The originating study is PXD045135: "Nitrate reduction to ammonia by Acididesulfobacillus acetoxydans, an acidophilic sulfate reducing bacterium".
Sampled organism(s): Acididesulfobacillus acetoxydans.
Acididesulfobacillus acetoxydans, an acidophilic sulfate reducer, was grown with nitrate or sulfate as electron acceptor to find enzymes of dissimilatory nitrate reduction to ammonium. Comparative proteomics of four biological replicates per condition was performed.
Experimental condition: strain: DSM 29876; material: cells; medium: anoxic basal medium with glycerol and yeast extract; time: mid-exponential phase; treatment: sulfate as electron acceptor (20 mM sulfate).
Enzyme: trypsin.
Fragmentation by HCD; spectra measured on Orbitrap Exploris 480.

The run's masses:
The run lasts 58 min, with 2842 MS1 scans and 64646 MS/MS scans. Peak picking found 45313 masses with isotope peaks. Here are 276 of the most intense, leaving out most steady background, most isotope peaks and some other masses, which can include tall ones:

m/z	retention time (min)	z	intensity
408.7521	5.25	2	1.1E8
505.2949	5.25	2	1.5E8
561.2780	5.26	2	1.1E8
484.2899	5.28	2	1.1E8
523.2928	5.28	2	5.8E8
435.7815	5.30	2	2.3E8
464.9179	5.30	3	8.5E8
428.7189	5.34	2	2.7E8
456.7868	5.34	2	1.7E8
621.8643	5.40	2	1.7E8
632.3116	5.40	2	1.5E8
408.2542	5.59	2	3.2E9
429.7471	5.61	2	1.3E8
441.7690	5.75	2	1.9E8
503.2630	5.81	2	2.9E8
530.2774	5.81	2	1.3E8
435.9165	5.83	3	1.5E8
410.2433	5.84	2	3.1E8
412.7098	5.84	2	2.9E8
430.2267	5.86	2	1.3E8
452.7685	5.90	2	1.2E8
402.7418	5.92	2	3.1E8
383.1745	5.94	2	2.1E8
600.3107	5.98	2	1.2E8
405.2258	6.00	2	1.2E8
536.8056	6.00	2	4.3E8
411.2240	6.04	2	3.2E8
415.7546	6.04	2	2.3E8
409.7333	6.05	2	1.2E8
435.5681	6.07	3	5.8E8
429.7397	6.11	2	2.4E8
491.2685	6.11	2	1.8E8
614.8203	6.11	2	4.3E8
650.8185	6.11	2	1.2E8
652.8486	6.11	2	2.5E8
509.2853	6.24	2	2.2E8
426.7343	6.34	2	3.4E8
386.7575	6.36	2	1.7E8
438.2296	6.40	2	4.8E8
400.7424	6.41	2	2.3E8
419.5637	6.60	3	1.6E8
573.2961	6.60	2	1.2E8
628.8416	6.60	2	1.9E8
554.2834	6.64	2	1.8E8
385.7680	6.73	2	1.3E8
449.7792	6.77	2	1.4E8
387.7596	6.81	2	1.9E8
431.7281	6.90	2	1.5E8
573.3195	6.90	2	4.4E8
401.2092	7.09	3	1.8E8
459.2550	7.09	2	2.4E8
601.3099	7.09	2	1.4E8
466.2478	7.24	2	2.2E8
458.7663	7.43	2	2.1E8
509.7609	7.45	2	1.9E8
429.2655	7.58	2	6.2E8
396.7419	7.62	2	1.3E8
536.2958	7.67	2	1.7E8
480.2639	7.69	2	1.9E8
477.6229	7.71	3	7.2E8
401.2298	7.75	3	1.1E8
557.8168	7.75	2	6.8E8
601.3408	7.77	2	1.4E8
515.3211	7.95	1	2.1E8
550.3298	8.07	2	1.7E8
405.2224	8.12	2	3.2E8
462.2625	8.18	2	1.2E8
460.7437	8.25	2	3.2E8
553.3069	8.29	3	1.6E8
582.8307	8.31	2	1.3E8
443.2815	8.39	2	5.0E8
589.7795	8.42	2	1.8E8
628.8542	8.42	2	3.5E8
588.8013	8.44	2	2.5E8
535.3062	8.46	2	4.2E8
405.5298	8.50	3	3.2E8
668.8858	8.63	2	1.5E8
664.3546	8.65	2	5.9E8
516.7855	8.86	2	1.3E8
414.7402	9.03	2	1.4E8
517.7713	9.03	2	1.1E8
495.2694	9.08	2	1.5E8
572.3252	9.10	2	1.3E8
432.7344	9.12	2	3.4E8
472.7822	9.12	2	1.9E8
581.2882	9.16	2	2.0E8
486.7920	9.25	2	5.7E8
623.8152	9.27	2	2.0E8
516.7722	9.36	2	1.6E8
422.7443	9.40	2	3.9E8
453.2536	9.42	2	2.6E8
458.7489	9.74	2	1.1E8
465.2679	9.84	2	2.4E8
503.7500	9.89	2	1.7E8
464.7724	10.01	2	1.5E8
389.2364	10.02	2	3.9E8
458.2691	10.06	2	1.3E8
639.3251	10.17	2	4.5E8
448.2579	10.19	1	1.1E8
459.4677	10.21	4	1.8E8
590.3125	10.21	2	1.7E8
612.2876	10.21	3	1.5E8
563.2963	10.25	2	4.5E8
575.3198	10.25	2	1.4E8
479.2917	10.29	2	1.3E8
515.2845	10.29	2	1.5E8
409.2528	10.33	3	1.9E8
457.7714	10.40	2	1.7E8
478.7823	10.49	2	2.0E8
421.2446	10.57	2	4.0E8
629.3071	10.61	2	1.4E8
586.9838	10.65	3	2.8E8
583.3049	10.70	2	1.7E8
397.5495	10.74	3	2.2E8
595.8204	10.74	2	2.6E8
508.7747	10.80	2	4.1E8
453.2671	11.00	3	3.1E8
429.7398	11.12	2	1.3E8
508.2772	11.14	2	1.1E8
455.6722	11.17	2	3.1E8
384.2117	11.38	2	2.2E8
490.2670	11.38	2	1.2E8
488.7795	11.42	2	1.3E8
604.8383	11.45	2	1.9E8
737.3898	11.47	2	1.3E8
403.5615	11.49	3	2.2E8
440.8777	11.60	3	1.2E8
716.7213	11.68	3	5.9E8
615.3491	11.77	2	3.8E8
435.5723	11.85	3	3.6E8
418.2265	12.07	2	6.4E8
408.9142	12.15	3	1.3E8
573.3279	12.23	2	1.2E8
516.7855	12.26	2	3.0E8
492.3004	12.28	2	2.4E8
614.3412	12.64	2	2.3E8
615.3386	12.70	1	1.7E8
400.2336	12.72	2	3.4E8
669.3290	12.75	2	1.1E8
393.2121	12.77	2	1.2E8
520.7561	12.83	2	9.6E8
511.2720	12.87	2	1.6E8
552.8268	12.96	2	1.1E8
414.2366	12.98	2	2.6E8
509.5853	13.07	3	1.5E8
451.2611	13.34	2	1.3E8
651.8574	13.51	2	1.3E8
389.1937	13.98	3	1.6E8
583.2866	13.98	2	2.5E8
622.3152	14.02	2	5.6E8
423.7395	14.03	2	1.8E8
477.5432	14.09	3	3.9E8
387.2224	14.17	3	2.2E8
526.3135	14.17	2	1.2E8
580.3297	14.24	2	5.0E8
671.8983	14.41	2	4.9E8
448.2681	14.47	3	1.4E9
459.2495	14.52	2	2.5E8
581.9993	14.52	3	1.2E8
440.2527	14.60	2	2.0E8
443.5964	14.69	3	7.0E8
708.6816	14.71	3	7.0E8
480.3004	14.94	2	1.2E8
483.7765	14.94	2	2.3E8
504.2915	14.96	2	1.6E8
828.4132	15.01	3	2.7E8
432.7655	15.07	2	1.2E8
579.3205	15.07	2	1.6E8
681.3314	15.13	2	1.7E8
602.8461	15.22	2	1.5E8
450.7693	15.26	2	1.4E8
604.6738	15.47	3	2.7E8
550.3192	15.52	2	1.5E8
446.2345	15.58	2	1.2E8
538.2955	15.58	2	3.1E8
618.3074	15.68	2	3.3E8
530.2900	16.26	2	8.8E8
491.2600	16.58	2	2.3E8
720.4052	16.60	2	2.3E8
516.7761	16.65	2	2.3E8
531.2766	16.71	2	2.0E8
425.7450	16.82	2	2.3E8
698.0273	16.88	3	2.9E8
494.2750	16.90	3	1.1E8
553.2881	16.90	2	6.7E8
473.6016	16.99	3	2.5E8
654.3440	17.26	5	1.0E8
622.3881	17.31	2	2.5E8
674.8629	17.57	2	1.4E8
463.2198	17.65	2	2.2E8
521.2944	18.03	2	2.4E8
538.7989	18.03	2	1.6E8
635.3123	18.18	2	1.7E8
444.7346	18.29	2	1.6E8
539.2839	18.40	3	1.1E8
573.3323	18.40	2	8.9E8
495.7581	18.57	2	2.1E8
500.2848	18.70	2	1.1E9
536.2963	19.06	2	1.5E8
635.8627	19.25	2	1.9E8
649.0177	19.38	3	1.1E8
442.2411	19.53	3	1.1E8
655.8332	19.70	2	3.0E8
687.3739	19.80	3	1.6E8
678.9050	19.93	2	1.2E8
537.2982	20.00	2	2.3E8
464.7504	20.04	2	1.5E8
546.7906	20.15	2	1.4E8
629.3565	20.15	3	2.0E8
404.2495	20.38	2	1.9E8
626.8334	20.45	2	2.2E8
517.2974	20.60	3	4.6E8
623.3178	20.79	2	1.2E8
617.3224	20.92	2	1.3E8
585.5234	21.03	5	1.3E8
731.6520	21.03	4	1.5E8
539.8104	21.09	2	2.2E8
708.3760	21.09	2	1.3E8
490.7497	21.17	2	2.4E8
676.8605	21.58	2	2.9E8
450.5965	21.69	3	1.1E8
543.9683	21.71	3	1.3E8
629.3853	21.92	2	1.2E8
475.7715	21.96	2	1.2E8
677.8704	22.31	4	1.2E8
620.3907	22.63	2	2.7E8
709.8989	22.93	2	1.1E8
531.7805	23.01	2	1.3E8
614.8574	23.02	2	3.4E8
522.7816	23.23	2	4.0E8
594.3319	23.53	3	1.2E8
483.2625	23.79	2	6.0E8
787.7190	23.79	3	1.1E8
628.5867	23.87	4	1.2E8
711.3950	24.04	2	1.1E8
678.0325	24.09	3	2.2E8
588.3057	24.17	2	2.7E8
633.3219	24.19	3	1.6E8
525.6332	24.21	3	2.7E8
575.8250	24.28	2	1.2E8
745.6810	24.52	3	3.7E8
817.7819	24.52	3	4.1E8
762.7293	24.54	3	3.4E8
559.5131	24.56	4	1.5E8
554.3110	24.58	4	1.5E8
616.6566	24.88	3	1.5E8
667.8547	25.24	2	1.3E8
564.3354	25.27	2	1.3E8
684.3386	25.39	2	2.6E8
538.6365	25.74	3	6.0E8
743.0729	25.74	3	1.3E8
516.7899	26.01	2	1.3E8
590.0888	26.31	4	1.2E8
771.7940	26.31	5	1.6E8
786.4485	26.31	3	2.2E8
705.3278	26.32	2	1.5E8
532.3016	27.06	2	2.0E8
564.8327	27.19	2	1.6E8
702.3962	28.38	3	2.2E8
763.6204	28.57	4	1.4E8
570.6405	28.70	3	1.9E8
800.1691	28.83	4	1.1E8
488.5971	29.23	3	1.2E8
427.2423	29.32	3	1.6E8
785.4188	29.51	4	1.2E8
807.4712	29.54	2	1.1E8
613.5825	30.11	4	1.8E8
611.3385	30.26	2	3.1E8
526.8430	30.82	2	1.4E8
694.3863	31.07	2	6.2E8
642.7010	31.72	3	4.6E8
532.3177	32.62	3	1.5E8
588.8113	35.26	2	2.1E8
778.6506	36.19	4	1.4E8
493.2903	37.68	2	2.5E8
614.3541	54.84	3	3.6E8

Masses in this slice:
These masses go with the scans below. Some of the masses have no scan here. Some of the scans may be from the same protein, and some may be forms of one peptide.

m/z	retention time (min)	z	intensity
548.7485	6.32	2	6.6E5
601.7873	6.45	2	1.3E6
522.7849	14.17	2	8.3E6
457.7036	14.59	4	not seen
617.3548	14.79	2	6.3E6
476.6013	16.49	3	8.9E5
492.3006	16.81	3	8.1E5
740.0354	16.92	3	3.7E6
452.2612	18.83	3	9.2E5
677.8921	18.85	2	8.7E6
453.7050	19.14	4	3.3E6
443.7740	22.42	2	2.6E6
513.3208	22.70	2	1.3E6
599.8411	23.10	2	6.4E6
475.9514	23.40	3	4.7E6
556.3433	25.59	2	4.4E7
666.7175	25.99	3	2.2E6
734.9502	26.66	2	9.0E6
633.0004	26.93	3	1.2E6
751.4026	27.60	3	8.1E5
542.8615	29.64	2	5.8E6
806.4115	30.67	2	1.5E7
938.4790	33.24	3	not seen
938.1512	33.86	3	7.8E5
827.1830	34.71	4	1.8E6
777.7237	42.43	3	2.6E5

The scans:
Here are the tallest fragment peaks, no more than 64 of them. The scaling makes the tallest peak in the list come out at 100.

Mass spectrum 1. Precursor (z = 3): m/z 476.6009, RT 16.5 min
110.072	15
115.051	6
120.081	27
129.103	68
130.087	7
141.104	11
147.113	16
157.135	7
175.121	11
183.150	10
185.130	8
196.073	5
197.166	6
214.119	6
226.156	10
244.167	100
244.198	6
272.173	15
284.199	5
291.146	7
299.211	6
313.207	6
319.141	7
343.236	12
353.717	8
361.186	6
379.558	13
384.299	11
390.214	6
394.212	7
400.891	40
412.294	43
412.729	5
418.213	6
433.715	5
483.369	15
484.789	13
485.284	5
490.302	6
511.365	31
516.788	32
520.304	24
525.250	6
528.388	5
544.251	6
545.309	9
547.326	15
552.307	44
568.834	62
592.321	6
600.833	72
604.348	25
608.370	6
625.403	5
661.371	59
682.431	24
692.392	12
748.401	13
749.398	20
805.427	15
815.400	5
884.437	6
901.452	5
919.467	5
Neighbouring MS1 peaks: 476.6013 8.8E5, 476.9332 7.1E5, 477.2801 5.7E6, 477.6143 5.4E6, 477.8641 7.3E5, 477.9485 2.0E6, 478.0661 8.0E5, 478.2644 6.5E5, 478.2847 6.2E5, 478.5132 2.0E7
What each peak is: 175.12 y1 +R; 516.79 y9²⁺; 552.31 y10²⁺ +A; 600.83 y11²⁺ +P; 400.89 y11³⁺; 115.05 b2 +GG; 484.79 y9-CH4SO²⁺; 520.30 y10-CH4SO²⁺; 568.83 y11-CH4SO²⁺; 592.32 y11-NH3²⁺
Top hit: GGIPAGTVSIPM(ox)RR
Conf.: 90%
From: Peptidase M42, domain 2 (DEACI_2553, A0A8S0VXG9)
Probable second peptide in the scan: KVAIVNGSGGGFVPK, 3+, precursor 477.28. Ions: 147.11 y1; 244.17 y2; 299.21 b3; 343.24 y3; 412.29 b4; 490.30 y4; 511.37 b5; 547.33 y5; 604.35 y6; 625.40 b6; 661.37 y7; 682.43 b7; 748.40 y8; 805.43 y9; 919.47 y10

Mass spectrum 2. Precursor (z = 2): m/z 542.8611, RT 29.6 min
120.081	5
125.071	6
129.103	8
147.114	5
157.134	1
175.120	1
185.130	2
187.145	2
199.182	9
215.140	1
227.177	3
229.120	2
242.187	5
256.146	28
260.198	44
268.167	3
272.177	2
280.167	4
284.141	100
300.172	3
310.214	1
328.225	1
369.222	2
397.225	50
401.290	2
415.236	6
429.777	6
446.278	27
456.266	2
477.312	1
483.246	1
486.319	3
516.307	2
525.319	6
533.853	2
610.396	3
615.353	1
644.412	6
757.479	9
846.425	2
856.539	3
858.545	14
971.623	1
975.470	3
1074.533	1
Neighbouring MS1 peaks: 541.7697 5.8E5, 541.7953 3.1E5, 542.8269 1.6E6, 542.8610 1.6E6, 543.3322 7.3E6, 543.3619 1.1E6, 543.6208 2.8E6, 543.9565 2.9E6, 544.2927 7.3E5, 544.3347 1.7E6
What each peak is: 175.12 y1 +R; 401.29 y3 +LI; 644.41 y5 +KD; 858.55 y7 +TI; 429.78 y7²⁺; 971.62 y8 +I; 486.32 y8²⁺; 227.18 b2 +LI; 328.23 b3 +T; 477.31 y8-H2O²⁺; 310.21 b3-H2O; 199.18 a2; 533.85 prec-H2O²⁺
Top hit: LITIKDLIR
Conf.: 99%
From: Riboflavin biosynthesis protein RibBA (ribBA, A0A8S0WGE8)
Probable second peptide in the scan: IAAEGLVESYIHGGGR, 3+, precursor 543.62. Ions: 185.13 b2; 483.25 y5; 846.43 y8; 975.47 y9; 1074.53 y10

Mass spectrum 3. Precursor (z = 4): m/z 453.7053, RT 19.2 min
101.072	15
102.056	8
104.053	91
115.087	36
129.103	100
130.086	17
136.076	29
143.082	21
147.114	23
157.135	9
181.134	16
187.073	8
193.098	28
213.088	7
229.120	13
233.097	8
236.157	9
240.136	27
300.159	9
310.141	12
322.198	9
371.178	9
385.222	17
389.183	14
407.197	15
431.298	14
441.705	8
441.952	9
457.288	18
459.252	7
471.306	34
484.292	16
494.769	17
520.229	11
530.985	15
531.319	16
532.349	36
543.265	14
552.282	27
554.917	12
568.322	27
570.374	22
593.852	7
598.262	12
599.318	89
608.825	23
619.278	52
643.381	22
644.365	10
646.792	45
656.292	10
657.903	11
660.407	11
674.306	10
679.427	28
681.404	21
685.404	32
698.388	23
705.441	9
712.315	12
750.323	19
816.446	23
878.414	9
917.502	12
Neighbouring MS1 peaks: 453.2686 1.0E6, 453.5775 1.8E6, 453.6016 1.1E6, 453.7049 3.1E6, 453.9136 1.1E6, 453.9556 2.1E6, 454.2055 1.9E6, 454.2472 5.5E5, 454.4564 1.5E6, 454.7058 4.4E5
What each peak is: 147.11 y1 +K; 407.20 y3 +ME; 619.28 y5 +PD; 310.14 y5²⁺; 750.32 y6 +M; 878.41 y7 +K; 598.26 y10²⁺ +GME; 646.79 y11²⁺ +P; 712.32 y12²⁺ +M; 389.18 b3 +MEK; 520.23 b4 +M; 674.31 b6 +PG; 129.10 y1-H2O; 130.09 y1-NH3; 371.18 b3-H2O; 656.29 b6-H2O; 233.10 a2; 543.27 internal PGMEK; 102.06 Imm-E; 104.05 Imm-M
Top hit: MEKMPGMEKMPDMEK
Conf.: 99%
From: 2Fe-2S ferredoxin-type iron-sulfur binding domain protein (DEACI_0771, A0A8S0XXD4)
Probable second peptide in the scan: RIDVDVQTGKVK, 3+, precursor 453.27. Ions: 385.22 b3; 431.30 y4; 484.29 b4; 532.35 y5; 599.32 b5; 660.41 y6; 698.39 b6

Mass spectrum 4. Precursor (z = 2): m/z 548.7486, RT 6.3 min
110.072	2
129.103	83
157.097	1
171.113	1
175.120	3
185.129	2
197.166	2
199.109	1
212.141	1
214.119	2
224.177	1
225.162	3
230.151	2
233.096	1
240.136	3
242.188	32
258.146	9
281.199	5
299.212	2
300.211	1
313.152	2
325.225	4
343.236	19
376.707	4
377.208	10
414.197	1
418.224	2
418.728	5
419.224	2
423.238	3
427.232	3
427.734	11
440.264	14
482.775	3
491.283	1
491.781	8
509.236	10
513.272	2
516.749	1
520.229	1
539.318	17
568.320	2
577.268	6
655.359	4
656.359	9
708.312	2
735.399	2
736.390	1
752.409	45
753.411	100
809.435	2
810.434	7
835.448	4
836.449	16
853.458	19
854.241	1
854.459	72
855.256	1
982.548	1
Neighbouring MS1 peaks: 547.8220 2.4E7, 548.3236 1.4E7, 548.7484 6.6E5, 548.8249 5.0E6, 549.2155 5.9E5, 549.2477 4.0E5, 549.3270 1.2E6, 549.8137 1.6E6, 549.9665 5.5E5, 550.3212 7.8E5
What each peak is: 577.27 y5; 708.31 y6 +M; 520.23 b4; 129.10 y1-H2O; 258.15 y2-H2O; 233.10 a2; 516.75 prec-CH4SO²⁺
Top hit: MEKMPGM(ox)EK
Conf.: 90%
From: 2Fe-2S ferredoxin-type iron-sulfur binding domain protein (DEACI_0771, A0A8S0XXD4)
Probable second peptide in the scan: LKTPSQPPAR, 2+, precursor 547.82. Ions: 175.12 y1; 242.19 b2; 343.24 b3; 440.26 y4; 568.32 y5; 752.41 y7; 853.46 y8

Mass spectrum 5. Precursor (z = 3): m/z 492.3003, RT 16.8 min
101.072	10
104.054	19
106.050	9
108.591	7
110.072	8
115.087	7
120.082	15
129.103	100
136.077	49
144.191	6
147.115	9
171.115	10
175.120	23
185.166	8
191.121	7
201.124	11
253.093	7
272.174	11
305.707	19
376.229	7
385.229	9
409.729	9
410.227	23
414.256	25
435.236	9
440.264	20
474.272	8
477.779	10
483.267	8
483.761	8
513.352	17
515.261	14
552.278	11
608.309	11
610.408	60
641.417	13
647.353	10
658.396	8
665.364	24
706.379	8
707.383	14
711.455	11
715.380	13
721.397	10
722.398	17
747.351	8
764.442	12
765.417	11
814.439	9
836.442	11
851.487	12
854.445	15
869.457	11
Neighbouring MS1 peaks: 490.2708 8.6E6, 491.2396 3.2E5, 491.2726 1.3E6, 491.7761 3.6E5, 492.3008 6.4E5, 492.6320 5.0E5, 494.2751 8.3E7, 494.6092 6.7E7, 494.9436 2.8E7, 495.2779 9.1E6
What each peak is: 147.12 y1 +K; 513.35 y4 +PRI; 610.41 y5 +P; 305.71 y5²⁺; 711.46 y6 +T; 552.28 b5; 665.36 b6 +L; 764.44 b7 +V; 129.10 y1-H2O; 647.35 b6-H2O; 185.17 a2; 110.07 Imm-H
Top hit: VLDHSLVTPPRIK
Conf.: 99%
From: Peptidase M42, domain 2 (DEACI_2553, A0A8S0VXG9)

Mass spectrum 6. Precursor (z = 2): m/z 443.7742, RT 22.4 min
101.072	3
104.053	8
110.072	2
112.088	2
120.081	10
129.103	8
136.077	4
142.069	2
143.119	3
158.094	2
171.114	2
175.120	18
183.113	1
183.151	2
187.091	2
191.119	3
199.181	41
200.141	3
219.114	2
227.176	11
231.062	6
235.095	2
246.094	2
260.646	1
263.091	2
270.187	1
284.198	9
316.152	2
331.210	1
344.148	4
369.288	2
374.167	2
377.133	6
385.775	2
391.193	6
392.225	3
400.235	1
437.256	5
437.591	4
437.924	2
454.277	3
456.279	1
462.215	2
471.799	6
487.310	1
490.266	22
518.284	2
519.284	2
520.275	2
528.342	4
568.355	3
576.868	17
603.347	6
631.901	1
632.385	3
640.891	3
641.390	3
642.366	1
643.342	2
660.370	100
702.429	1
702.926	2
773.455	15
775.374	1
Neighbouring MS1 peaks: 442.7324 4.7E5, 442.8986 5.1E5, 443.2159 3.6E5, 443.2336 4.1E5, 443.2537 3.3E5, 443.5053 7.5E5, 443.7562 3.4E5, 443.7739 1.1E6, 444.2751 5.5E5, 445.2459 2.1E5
What each peak is: 175.12 y1 +R; 391.19 y3 +TD; 490.27 y4 +V; 603.35 y5 +I; 660.37 y6 +G; 773.46 y7 +L; 227.18 b2 +LL; 284.20 b3 +G; 158.09 y1-NH3; 374.17 y3-NH3; 642.37 y6-H2O; 643.34 y6-NH3; 199.18 a2; 143.12 internal LG-CO; 171.11 internal LG; 316.15 internal VTD; 112.09 Imm-R-NH3
Top hit: LLGIVTDR
Conf.: 99%
From: CBS domain pair protein (DEACI_1390, A0A8S0WFI1)

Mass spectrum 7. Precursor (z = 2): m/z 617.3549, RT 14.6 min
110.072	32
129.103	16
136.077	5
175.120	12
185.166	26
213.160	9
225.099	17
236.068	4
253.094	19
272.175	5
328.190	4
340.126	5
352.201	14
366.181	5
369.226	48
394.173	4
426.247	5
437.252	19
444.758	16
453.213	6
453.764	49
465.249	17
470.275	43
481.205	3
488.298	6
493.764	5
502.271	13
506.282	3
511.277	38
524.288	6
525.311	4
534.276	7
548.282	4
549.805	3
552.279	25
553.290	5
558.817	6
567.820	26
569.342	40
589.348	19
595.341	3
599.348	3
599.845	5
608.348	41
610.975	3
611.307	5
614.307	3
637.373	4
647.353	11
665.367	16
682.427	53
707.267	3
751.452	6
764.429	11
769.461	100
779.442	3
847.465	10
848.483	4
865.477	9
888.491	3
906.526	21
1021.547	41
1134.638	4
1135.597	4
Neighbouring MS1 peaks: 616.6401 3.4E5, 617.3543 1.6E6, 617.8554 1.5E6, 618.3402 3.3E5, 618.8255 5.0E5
Compared with scan 5, the neutral mass is about 241.18 Da lighter. The peaks in common include that scan's b5, b6 and b7. Moved by the same mass: scan 5's y4 to 272.18 (y2 here), y5 to 369.23 (y3 here), y6 to 470.28 (y4 here).
What each peak is: 175.12 y1 +R; 272.18 y2 +P; 369.23 y3 +P; 470.28 y4 +T; 569.34 y5 +V; 682.43 y6 +L; 769.46 y7 +S; 906.53 y8 +H; 453.76 y8²⁺; 1021.55 y9 +D; 511.28 y9²⁺; 1134.64 y10 +L; 567.82 y10²⁺; 213.16 b2 +VL; 328.19 b3 +D; 465.25 b4 +H; 552.28 b5 +S; 665.37 b6 +L; 764.43 b7 +V; 865.48 b8 +T; 352.20 y3-NH3; 751.45 y7-H2O; 444.76 y8-H2O²⁺; 502.27 y9-H2O²⁺; 558.82 y10-H2O²⁺; 534.28 b5-H2O; 647.35 b6-H2O; 847.47 b8-H2O; 185.17 a2; 437.25 a4; 524.29 a5; 637.37 a6; 608.35 prec-H2O²⁺; 225.10 internal HS; 253.09 internal DH; 340.13 internal DHS; 366.18 internal LDH; 453.21 internal LDHS; 110.07 Imm-H
Top hit: VLDHSLVTPPR
Conf.: 99%
From: Peptidase M42, domain 2 (DEACI_2553, A0A8S0VXG9)

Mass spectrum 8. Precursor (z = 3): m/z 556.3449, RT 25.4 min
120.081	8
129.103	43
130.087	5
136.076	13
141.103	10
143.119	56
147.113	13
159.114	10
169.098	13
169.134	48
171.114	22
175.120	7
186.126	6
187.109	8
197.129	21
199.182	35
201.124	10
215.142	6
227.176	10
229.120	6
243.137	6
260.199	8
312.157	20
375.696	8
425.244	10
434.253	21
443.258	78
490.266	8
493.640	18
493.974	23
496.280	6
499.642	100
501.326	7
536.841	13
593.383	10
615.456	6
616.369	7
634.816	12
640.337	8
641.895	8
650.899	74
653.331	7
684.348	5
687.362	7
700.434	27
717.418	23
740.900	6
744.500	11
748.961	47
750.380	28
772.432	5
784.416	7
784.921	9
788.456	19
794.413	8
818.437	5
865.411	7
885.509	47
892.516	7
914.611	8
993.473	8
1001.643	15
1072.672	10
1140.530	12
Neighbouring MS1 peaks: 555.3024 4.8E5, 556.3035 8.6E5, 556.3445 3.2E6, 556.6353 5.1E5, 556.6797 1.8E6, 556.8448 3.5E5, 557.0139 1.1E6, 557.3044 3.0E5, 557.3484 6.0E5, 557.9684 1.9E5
What each peak is: 147.11 y1 +K; 260.20 y2 +L; 615.46 y5 +KVK; 744.50 y6 +E; 914.61 y8 +GI; 1001.64 y9 +S; 501.33 y9²⁺; 1072.67 y10 +A; 536.84 y10²⁺; 593.38 y11²⁺ +L; 650.90 y12²⁺ +D; 700.43 y13²⁺ +V; 748.96 y14²⁺ +P; 499.64 y14³⁺; 171.11 b2 +AV; 129.10 y1-H2O; 130.09 y1-NH3; 641.90 y12-H2O²⁺; 143.12 a2; 312.16 internal PVD; 425.24 internal PVDL; 496.28 internal PVDLA
Top hit: AVPVDLASGIEKVKLK
Conf.: 99%
From: 2Fe-2S ferredoxin-type iron-sulfur binding domain protein (DEACI_0771, A0A8S0XXD4)
Probable second peptide in the scan: VSLVKFQDPYESVR, 3+, precursor 556.31. Ions: 175.12 y1; 187.11 b2; 490.27 y4; 653.33 y5; 750.38 y6; 865.41 y7; 993.47 y8; 1140.53 y9

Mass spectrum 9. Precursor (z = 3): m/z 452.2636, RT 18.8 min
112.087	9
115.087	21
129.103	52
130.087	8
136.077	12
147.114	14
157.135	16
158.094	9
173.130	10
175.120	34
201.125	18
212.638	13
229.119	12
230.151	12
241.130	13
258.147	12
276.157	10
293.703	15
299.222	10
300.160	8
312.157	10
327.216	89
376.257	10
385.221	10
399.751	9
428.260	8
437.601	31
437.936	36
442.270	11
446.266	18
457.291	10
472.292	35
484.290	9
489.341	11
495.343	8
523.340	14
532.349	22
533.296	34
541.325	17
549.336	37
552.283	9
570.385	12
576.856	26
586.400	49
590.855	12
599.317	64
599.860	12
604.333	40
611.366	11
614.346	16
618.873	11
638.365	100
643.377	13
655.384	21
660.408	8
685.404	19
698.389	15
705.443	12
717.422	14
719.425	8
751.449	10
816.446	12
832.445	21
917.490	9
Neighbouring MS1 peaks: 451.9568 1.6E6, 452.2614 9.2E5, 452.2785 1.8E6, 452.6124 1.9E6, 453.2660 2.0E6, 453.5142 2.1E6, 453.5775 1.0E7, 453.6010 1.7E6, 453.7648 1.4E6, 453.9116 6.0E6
What each peak is: 147.11 y1 +K; 276.16 y2 +E; 446.27 y4 +GI; 533.30 y5 +S; 604.33 y6 +A; 717.42 y7 +L; 832.45 y8 +D; 327.22 b3 +RAV; 212.64 b4²⁺ +P; 523.34 b5 +V; 638.37 b6 +D; 751.45 b7 +L; 129.10 y1-H2O; 130.09 y1-NH3; 258.15 y2-H2O; 299.22 a3; 495.34 a5; 312.16 internal PVD; 112.09 Imm-R-NH3
Top hit: RAVPVDLASGIEK
Conf.: 99%
From: 2Fe-2S ferredoxin-type iron-sulfur binding domain protein (DEACI_0771, A0A8S0XXD4)

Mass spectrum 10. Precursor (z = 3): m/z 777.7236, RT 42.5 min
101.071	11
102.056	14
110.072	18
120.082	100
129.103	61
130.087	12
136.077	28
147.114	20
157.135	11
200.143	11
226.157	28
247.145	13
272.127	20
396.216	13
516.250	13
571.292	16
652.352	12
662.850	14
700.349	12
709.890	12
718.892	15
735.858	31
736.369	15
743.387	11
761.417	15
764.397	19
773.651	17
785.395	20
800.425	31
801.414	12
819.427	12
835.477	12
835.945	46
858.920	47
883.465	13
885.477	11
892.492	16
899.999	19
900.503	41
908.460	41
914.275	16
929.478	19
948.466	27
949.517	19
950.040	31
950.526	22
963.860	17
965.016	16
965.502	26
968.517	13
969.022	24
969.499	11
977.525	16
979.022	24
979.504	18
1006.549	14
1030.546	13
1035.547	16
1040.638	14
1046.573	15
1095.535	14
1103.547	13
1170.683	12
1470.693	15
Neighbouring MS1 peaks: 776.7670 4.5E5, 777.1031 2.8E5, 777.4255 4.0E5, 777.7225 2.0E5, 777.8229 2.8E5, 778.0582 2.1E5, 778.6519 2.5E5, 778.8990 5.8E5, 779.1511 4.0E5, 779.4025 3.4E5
What each peak is: 147.11 y1 +K; 764.40 y7; 1006.55 y9 +EL; 1470.69 y13; 735.86 y13²⁺; 785.40 y14²⁺ +V; 858.92 y15²⁺ +F; 908.46 y16²⁺ +V; 965.02 y17²⁺ +L; 272.13 b3 +VGD; 516.25 b5 +ML; 130.09 y1-NH3; 129.10 a2; 102.06 Imm-E; 120.08 Imm-F; 136.08 Imm-Y
Top hit: VGDMLVFVGDYEELGSRVMSK
Conf.: 90%
From: Peptidase M42, domain 2 (DEACI_2553, A0A8S0VXG9)

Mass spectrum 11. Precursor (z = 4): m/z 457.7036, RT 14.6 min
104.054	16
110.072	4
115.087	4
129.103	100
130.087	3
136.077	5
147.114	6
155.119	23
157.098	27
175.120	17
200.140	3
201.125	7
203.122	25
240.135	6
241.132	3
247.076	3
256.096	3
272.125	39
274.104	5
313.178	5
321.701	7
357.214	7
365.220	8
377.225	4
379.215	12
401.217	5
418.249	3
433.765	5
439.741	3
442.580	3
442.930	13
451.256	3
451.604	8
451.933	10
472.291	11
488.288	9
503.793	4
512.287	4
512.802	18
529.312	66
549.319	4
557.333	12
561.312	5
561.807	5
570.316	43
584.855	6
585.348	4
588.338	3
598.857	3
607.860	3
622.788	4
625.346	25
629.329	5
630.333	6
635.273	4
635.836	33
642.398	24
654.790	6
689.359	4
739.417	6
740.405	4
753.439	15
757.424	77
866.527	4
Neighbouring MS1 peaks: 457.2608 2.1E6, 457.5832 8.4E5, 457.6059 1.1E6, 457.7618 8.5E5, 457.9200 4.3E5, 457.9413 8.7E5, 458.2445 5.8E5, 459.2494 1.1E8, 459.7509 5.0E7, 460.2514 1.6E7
Against scan 3, this peptide measures about 15.99 Da heavier. The peaks in common include that scan's y1. Moved by the same mass, divided by the ion's charge: scan 3's y5 to 635.27, y11²⁺ to 654.79.
What each peak is: 147.11 y1 +K; 635.27 y5; 654.79 y11²⁺; 129.10 y1-H2O; 130.09 y1-NH3; 622.79 y11-CH4SO²⁺; 104.05 Imm-M
Top hit: MEKMPGMEKMPDM(ox)EK
Conf.: 55%
From: 2Fe-2S ferredoxin-type iron-sulfur binding domain protein (DEACI_0771, A0A8S0XXD4), if the peptide is right

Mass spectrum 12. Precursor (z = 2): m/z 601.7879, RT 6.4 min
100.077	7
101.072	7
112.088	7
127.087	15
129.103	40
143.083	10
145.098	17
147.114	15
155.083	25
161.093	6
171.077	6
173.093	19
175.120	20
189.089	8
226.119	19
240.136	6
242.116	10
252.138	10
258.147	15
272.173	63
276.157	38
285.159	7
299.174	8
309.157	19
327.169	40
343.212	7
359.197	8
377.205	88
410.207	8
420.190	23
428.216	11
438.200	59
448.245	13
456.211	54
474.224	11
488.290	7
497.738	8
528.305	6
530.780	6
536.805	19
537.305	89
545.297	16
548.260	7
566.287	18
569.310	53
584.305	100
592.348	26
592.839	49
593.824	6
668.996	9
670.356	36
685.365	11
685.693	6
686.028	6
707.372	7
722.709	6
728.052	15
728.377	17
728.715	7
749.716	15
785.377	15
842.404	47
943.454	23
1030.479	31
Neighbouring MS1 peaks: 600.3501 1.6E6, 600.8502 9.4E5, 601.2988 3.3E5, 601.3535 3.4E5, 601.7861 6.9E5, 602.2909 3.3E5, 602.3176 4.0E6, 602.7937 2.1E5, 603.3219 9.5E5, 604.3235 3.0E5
What each peak is: 175.12 y1 +R; 272.17 y2 +P; 343.21 y3 +A; 569.31 y5 +PE; 670.36 y6 +T; 785.38 y7 +D; 842.40 y8 +G; 943.45 y9 +T; 1030.48 y10 +S; 173.09 b2 +AT; 327.17 y6-NH3²⁺; 155.08 b2-H2O; 242.12 b3-H2O; 145.10 a2; 112.09 Imm-R-NH3
Top hit: ATSTGDTPEAPR
Conf.: 99%
From: Peptidase M42, domain 2 (DEACI_2553, A0A8S0VXG9)

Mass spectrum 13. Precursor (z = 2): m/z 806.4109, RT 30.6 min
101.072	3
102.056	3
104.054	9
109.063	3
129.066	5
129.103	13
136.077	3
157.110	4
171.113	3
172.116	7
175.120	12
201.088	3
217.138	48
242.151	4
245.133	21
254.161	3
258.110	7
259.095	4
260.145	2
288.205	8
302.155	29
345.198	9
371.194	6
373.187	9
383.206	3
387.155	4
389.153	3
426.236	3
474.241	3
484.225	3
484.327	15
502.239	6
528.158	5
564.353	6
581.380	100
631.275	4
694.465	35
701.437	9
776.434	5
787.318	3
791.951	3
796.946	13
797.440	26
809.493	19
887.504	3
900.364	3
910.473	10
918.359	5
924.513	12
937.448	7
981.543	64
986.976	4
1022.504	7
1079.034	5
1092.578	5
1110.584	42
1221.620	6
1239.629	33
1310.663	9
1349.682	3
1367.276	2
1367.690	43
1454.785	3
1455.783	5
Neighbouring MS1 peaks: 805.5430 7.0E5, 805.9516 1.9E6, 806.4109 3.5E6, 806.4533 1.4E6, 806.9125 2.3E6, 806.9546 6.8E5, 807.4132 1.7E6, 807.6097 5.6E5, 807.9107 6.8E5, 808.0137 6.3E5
What each peak is: 175.12 y1 +R; 288.21 y2 +L; 484.33 y4 +PV; 581.38 y5 +P; 694.47 y6 +L; 809.49 y7 +D; 924.51 y8 +D; 981.54 y9 +G; 1110.58 y10 +E; 1239.63 y11 +E; 1310.66 y12 +A; 1367.69 y13 +G; 245.13 b2 +ML; 302.16 b3 +G; 502.24 b5 +AE; 631.28 b6 +E; 918.36 b9 +GDD; 157.11 y1-H2O; 564.35 y5-NH3; 1092.58 y10-H2O; 1221.62 y11-H2O; 1349.68 y13-H2O; 484.23 b5-H2O; 217.14 a2; 474.24 a5; 101.07 internal GA-CO; 129.07 internal GA; 171.11 internal LG; 201.09 internal AE; 242.15 internal LGA; 258.11 internal GAE; 259.10 internal EE; 371.19 internal LGAE; 387.16 internal GAEE; 102.06 Imm-E; 104.05 Imm-M
Top hit: MLGAEEGDDLPPVLR
Conf.: 99%
From: 2Fe-2S ferredoxin-type iron-sulfur binding domain protein (DEACI_0771, A0A8S0XXD4)
Probable second peptide in the scan: RPELVEADIIVSGGR, 2+, precursor 805.95. Ions: 254.16 b2; 383.21 b3; 701.44 y7; 887.50 y9; 910.47 b8; 1454.79 y14

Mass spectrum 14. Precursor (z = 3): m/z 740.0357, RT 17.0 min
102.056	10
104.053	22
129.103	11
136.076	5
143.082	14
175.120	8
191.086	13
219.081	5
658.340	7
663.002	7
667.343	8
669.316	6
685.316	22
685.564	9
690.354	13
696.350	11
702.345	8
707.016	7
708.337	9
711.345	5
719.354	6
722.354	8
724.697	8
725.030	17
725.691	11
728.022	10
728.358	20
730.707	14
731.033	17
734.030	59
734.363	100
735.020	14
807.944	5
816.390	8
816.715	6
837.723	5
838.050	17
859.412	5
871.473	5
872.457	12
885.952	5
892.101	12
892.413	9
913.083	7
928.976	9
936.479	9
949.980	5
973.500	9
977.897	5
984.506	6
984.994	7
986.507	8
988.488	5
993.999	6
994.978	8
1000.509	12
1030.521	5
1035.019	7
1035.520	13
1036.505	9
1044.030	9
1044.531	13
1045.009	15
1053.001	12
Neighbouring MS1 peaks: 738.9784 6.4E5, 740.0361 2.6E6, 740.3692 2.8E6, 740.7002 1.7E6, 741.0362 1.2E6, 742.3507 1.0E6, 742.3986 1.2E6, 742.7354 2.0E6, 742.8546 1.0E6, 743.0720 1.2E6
What each peak is: nothing assigned
Top hit: no reliable match

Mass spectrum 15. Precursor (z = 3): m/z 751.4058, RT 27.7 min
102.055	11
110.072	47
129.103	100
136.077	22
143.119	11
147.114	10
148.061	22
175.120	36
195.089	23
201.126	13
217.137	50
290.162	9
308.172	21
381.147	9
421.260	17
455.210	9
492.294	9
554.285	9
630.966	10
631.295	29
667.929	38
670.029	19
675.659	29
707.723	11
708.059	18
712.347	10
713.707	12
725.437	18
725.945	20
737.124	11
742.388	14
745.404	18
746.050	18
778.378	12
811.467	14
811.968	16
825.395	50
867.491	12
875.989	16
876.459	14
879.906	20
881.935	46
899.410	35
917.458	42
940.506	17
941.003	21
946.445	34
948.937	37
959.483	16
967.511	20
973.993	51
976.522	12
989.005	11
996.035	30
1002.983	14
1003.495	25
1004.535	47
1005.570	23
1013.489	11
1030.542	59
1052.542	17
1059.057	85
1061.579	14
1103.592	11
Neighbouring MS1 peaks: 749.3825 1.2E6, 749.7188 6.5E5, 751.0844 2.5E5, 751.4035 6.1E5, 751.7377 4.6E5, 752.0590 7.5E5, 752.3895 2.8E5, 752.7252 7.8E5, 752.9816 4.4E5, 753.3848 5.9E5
What each peak is: 175.12 y1 +R; 667.93 y11²⁺; 725.44 y12²⁺ +D; 811.47 y14²⁺ +GD; 875.99 y15²⁺ +E; 940.51 y16²⁺ +E; 1004.54 y18²⁺ +GA; 670.03 y18³⁺; 707.72 y19³⁺ +L; 996.04 b18²⁺; 867.49 y15-NH3²⁺; 967.51 y17-NH3²⁺; 1030.54 b19-H2O²⁺; 217.14 a2; 745.40 prec-H2O³⁺; 102.06 Imm-E; 708.06 y19³⁺ isotope; 725.95 y12²⁺ isotope; 811.97 y14²⁺ isotope; 941.00 y16²⁺ isotope
Top hit: MLGAEEGDDLPPVLRQRLSR
Conf.: 90%
From: 2Fe-2S ferredoxin-type iron-sulfur binding domain protein (DEACI_0771, A0A8S0XXD4)

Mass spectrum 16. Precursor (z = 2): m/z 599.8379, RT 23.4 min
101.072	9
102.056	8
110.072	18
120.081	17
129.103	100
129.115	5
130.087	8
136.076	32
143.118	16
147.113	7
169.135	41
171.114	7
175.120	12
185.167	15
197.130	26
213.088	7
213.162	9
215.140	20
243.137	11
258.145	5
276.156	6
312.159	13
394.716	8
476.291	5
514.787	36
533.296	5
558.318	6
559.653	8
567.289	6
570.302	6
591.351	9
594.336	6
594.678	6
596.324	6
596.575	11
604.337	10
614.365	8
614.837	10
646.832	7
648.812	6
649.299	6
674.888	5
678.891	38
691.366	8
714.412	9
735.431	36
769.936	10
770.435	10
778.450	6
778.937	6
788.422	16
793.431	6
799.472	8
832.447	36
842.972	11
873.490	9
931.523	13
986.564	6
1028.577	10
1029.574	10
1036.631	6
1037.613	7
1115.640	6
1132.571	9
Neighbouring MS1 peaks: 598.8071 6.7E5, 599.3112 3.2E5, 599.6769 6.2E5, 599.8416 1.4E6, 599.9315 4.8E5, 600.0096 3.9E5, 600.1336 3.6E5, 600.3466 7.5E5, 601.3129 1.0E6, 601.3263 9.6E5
Against scan 9, the neutral mass is about 156.11 Da lighter. Shared peaks include that scan's y1, y2, y5, y6 and y8. Shifted by that mass: scan 9's b3 to 171.11 (b2 here).
What each peak is: 147.11 y1 +K; 276.16 y2 +E; 533.30 y5 +SGI; 604.34 y6 +A; 832.45 y8 +DL; 931.52 y9 +V; 1028.58 y10 +P; 514.79 y10²⁺; 171.11 b2 +AV; 129.10 y1-H2O; 130.09 y1-NH3; 258.15 y2-H2O; 143.12 a2; 102.06 Imm-E; 1029.57 y10 isotope
Top hit: AVPVDLASGIEK
Conf.: 99%
From: 2Fe-2S ferredoxin-type iron-sulfur binding domain protein (DEACI_0771, A0A8S0XXD4)

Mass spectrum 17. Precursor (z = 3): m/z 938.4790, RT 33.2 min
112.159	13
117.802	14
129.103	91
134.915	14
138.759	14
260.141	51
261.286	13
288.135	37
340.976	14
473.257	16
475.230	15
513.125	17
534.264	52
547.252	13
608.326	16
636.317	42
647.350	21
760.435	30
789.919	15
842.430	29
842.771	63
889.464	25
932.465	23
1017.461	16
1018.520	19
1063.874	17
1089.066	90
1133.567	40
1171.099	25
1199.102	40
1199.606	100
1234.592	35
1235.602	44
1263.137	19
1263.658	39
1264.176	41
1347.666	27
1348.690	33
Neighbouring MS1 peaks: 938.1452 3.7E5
What each peak is: 534.26 y5; 647.35 y6 +I; 760.44 y7 +L; 889.46 y8 +E; 1018.52 y9 +E; 1234.59 y11 +TD; 1347.67 y12 +L; 1089.07 y19²⁺; 1199.10 y21²⁺ +GY; 1263.14 y22²⁺ +K; 288.14 b2 +TW; 473.26 b4 +KG; 636.32 b5 +Y; 789.92 b13²⁺; 547.25 b9-NH3²⁺; 260.14 a2; 932.47 prec-NH3³⁺; 1199.61 y21²⁺ isotope; 1235.60 y11 isotope
Top hit: TWKGYPFETINKLTDEELISGSQR picked at isotope +1
Conf.: 90%
From: Winged helix-turn-helix DNA-binding domain protein (DEACI_0401, A0A8S0W1V4)

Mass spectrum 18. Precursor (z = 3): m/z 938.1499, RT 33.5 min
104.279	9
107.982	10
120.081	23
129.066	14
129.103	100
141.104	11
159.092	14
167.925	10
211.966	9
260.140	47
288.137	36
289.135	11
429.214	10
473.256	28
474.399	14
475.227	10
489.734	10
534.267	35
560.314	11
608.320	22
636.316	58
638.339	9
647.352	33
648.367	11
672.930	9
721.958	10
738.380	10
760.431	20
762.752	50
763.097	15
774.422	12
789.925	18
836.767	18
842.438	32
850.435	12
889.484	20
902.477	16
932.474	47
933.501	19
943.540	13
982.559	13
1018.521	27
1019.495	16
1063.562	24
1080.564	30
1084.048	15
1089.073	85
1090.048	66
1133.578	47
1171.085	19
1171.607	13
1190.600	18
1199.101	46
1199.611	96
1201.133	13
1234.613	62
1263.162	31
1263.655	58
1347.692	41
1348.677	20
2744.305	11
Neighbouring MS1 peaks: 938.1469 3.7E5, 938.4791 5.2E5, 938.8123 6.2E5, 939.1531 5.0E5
What each peak is: 534.27 y5; 647.35 y6 +I; 760.43 y7 +L; 889.48 y8 +E; 1018.52 y9 +E; 1234.61 y11 +TD; 1347.69 y12 +L; 738.38 y13²⁺ +K; 902.48 y16²⁺ +TIN; 1089.07 y19²⁺ +PFE; 1199.10 y21²⁺ +GY; 1263.16 y22²⁺ +K; 842.44 y22³⁺; 288.14 b2 +TW; 473.26 b4 +KG; 636.32 b5 +Y; 789.93 b13²⁺; 429.21 y4-H2O; 1080.56 y19-NH3²⁺; 1190.60 y21-NH3²⁺; 260.14 a2; 608.32 a5; 932.47 prec-NH3³⁺; 120.08 Imm-F; 159.09 Imm-W; 1199.61 y21²⁺ isotope; 1263.66 y22²⁺ isotope
Top hit: TWKGYPFETINKLTDEELISGSQR
Conf.: 99%
From: Winged helix-turn-helix DNA-binding domain protein (DEACI_0401, A0A8S0W1V4)

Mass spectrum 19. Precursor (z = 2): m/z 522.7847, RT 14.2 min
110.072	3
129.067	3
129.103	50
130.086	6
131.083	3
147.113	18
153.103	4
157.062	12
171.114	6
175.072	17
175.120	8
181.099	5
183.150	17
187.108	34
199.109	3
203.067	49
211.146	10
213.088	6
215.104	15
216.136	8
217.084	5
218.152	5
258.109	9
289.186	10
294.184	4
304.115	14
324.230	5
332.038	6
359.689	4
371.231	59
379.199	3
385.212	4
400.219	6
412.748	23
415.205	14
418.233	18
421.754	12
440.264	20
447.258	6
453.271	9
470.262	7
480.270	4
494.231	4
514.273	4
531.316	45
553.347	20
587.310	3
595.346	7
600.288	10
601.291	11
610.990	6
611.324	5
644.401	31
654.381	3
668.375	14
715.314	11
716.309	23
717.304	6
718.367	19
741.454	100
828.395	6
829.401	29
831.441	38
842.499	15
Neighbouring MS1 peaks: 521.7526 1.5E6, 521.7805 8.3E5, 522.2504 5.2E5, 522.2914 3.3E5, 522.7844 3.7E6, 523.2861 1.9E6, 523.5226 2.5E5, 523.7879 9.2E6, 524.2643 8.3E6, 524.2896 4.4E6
What each peak is: 147.11 y1 +K; 218.15 y2 +A; 289.19 y3 +A; 418.23 y4 +E; 531.32 y5 +I; 644.40 y6 +I; 741.45 y7 +P; 371.23 y7²⁺; 842.50 y8 +T; 421.75 y8²⁺; 203.07 b2 +SD; 304.12 b3 +T; 129.10 y1-H2O; 130.09 y1-NH3; 400.22 y4-H2O; 412.75 y8-H2O²⁺; 470.26 y9-H2O²⁺; 175.07 a2; 514.27 prec-NH3²⁺; 171.11 internal TP-CO; 181.10 internal TP-H2O; 183.15 internal PI-CO; 199.11 internal TP; 211.15 internal PI; 217.08 internal DT; 324.23 internal PII; 385.21 internal IEAA; 453.27 internal PIIE; 595.35 internal PIIEAA
Top hit: SDTPIIEAAK
Conf.: 99%
From: CBS domain pair protein (DEACI_1390, A0A8S0WFI1)

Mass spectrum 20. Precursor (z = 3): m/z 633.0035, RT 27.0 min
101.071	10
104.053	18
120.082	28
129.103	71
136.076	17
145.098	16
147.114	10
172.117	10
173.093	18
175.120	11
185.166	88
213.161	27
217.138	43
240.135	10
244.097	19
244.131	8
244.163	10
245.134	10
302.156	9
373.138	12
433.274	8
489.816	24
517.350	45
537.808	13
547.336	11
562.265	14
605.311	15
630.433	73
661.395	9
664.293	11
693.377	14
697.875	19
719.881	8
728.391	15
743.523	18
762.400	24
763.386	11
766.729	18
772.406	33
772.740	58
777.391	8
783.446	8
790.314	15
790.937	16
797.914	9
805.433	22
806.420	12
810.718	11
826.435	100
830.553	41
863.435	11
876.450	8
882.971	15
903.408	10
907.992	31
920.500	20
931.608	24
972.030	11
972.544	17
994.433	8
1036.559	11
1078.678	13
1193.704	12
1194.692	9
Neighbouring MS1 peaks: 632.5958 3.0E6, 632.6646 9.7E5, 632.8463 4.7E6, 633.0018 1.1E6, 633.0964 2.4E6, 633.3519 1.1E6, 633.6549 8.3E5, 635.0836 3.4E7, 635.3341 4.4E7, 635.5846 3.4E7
What each peak is: 175.12 y1 +R; 433.27 y7²⁺; 489.82 y8²⁺ +L; 547.34 y9²⁺ +D; 697.88 y12²⁺ +EGD; 762.40 y13²⁺ +E; 797.91 y14²⁺ +A; 826.44 y15²⁺ +G; 882.97 y16²⁺ +L; 245.13 b2 +ML; 302.16 b3 +G; 217.14 a2; 101.07 Imm-Q; 104.05 Imm-M
Top hit: MLGAEEGDDLPPVLRQR picked at isotope +1
Conf.: 90%
From: 2Fe-2S ferredoxin-type iron-sulfur binding domain protein (DEACI_0771, A0A8S0XXD4)

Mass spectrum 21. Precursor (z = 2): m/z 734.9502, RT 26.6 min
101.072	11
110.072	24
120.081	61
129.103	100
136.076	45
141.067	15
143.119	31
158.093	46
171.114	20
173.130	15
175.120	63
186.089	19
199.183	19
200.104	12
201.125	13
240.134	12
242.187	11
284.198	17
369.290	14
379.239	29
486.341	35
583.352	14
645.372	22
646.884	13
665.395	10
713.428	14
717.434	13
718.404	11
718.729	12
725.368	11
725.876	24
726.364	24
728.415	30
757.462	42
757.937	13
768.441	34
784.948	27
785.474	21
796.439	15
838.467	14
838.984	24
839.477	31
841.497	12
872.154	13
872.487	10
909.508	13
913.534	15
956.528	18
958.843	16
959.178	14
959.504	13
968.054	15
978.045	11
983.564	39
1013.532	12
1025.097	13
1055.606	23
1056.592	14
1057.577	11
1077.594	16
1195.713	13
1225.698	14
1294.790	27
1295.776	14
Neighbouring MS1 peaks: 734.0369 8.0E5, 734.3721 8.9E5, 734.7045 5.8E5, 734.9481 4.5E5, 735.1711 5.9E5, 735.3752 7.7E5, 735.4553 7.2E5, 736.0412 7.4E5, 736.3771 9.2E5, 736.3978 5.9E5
What each peak is: 175.12 y1 +R; 486.34 y4 +IVV; 757.46 y6 +RD; 379.24 y6²⁺; 872.49 y7 +D; 284.20 b3 +LLG; 983.56 b9; 1195.71 b11 +IV; 1294.79 b12 +V; 158.09 y1-NH3; 583.35 y5-H2O; 956.53 y8-NH3; 1225.70 y11-NH3; 199.18 a2
Top hit: LLGIVTDRDIVVR
Conf.: 99%
From: CBS domain pair protein (DEACI_1390, A0A8S0WFI1)

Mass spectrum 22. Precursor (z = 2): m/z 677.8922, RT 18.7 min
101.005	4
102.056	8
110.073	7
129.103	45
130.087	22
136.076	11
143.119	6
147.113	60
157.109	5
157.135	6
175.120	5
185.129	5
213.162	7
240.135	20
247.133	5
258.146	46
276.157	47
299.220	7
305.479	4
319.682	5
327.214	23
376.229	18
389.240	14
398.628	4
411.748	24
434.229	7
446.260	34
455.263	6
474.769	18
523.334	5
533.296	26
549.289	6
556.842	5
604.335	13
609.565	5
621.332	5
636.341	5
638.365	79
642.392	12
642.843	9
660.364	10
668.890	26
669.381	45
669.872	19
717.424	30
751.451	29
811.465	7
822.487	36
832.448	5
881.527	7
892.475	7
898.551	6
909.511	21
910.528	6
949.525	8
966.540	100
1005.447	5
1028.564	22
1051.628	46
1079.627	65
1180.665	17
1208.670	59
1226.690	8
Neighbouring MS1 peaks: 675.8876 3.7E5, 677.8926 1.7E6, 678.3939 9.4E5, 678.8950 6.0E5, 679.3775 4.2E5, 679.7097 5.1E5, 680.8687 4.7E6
Same neutral mass as scan 9, in a different charge state and at about the same time. Recurring here: scan 9's b7, y1, y2, y4, y5, y6, y7 and y8.
What each peak is: 147.11 y1 +K; 276.16 y2 +E; 389.24 y3 +I; 446.26 y4 +G; 533.30 y5 +S; 604.34 y6 +A; 717.42 y7 +L; 832.45 y8 +D; 1028.56 y10 +PV; 327.21 b3 +RAV; 523.33 b5 +PV; 638.37 b6 +D; 319.68 b6²⁺; 751.45 b7 +L; 376.23 b7²⁺; 822.49 b8 +A; 411.75 b8²⁺; 909.51 b9 +S; 455.26 b9²⁺; 966.54 b10 +G; 1079.63 b11 +I; 1208.67 b12 +E; 129.10 y1-H2O; 130.09 y1-NH3; 258.15 y2-H2O; 1180.67 y12-H2O; 621.33 b6-NH3; 949.53 b10-NH3; 474.77 b10-H2O²⁺; 299.22 a3; 881.53 a9; 1051.63 a11; 668.89 prec-H2O²⁺; 669.38 prec-NH3²⁺; 157.14 internal LA-CO; 185.13 internal LA; 102.06 Imm-E
Top hit: RAVPVDLASGIEK
Conf.: 99%
From: 2Fe-2S ferredoxin-type iron-sulfur binding domain protein (DEACI_0771, A0A8S0XXD4)

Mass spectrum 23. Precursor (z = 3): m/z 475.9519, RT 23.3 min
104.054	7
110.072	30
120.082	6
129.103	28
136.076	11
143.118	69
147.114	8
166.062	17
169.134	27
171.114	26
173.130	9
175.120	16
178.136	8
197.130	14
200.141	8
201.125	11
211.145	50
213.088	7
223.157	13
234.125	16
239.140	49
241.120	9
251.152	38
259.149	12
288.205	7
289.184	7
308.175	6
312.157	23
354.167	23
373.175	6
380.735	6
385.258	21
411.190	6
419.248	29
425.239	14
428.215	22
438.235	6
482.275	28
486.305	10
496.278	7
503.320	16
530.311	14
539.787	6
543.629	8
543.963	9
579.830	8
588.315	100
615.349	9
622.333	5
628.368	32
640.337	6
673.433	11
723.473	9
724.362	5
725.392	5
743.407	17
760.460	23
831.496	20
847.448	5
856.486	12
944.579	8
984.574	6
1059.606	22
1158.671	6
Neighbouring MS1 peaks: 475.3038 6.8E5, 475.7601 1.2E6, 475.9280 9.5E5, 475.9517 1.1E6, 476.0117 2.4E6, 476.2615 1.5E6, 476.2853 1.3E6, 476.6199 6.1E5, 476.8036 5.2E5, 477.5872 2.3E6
Compared with scan 16, the neutral mass is about 227.17 Da heavier. Shared peaks include that scan's b2 and y1. Shifted by that mass: scan 16's y2 to 503.32 (y4 here), y5 to 760.46 (y7 here), y6 to 831.50 (y8 here), y8 to 1059.61 (y10 here), y9 to 1158.67 (y11 here).
What each peak is: 147.11 y1 +K; 503.32 y4 +EKV; 673.43 y6 +GI; 760.46 y7 +S; 380.74 y7²⁺; 831.50 y8 +A; 944.58 y9 +L; 1059.61 y10 +D; 530.31 y10²⁺; 1158.67 y11 +V; 628.37 y12²⁺ +P; 419.25 y12³⁺; 171.11 b2 +AV; 129.10 y1-H2O; 143.12 a2; 312.16 internal PVD; 425.24 internal PVDL; 496.28 internal PVDLA
Top hit: AVPVDLASGIEKVK
Conf.: 99%
From: 2Fe-2S ferredoxin-type iron-sulfur binding domain protein (DEACI_0771, A0A8S0XXD4)
Probable second peptide in the scan: TGIHVNYMKLQETPLR, 4+, precursor 475.76. Ions: 175.12 y1; 288.21 y2; 385.26 y3; 486.31 y4; 615.35 y5; 622.33 b6; 743.41 y6; 856.49 y7

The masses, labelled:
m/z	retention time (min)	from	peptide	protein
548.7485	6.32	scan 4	MEKMPGM(ox)EK	2Fe-2S ferredoxin-type iron-sulfur binding domain protein (A0A8S0XXD4)
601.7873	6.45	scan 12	ATSTGDTPEAPR	Peptidase M42, domain 2 (A0A8S0VXG9)
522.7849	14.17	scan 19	SDTPIIEAAK	CBS domain pair protein (A0A8S0WFI1)
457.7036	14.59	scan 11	MEKMPGMEKMPDM(ox)EK (uncertain)	2Fe-2S ferredoxin-type iron-sulfur binding domain protein (A0A8S0XXD4), if the peptide is right
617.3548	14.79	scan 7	VLDHSLVTPPR	Peptidase M42, domain 2 (A0A8S0VXG9)
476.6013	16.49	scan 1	GGIPAGTVSIPM(ox)RR	Peptidase M42, domain 2 (A0A8S0VXG9)
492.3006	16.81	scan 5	VLDHSLVTPPRIK	Peptidase M42, domain 2 (A0A8S0VXG9)
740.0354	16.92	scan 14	unassigned	-
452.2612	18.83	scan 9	RAVPVDLASGIEK	2Fe-2S ferredoxin-type iron-sulfur binding domain protein (A0A8S0XXD4)
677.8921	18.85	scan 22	RAVPVDLASGIEK	2Fe-2S ferredoxin-type iron-sulfur binding domain protein (A0A8S0XXD4)
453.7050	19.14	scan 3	MEKMPGMEKMPDMEK	2Fe-2S ferredoxin-type iron-sulfur binding domain protein (A0A8S0XXD4)
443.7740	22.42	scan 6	LLGIVTDR	CBS domain pair protein (A0A8S0WFI1)
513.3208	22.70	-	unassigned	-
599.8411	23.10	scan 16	AVPVDLASGIEK	2Fe-2S ferredoxin-type iron-sulfur binding domain protein (A0A8S0XXD4)
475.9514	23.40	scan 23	AVPVDLASGIEKVK	2Fe-2S ferredoxin-type iron-sulfur binding domain protein (A0A8S0XXD4)
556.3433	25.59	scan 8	AVPVDLASGIEKVKLK	2Fe-2S ferredoxin-type iron-sulfur binding domain protein (A0A8S0XXD4)
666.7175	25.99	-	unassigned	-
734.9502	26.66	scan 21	LLGIVTDRDIVVR	CBS domain pair protein (A0A8S0WFI1)
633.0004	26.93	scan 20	MLGAEEGDDLPPVLRQR picked at isotope +1	2Fe-2S ferredoxin-type iron-sulfur binding domain protein (A0A8S0XXD4)
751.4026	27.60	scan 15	MLGAEEGDDLPPVLRQRLSR	2Fe-2S ferredoxin-type iron-sulfur binding domain protein (A0A8S0XXD4)
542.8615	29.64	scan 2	LITIKDLIR	ribBA
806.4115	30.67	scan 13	MLGAEEGDDLPPVLR	2Fe-2S ferredoxin-type iron-sulfur binding domain protein (A0A8S0XXD4)
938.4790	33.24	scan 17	TWKGYPFETINKLTDEELISGSQR picked at isotope +1	Winged helix-turn-helix DNA-binding domain protein (A0A8S0W1V4)
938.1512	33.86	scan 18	TWKGYPFETINKLTDEELISGSQR	Winged helix-turn-helix DNA-binding domain protein (A0A8S0W1V4)
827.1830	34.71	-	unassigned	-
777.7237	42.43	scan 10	VGDMLVFVGDYEELGSRVMSK	Peptidase M42, domain 2 (A0A8S0VXG9)

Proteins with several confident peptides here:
- Scans 1, 5, 7, 10 and 12: 5 peptides of Peptidase M42, domain 2 (DEACI_2553, A0A8S0VXG9). These scans cover residues 154-174, 230-241, 254-266 and 300-313 of its 343 residues.
- Scans 3, 4, 8, 9, 13, 15, 16, 20, 22 and 23: 9 peptides of 2Fe-2S ferredoxin-type iron-sulfur binding domain protein (DEACI_0771, A0A8S0XXD4). These scans cover residues 1-15, 106-122 and 449-468 of its 611 residues. Scan 11 may belong here too.
- Scans 6, 19 and 21: 3 peptides of CBS domain pair protein (DEACI_1390, A0A8S0WFI1). These scans cover residues 16-25 and 43-55 of its 140 residues.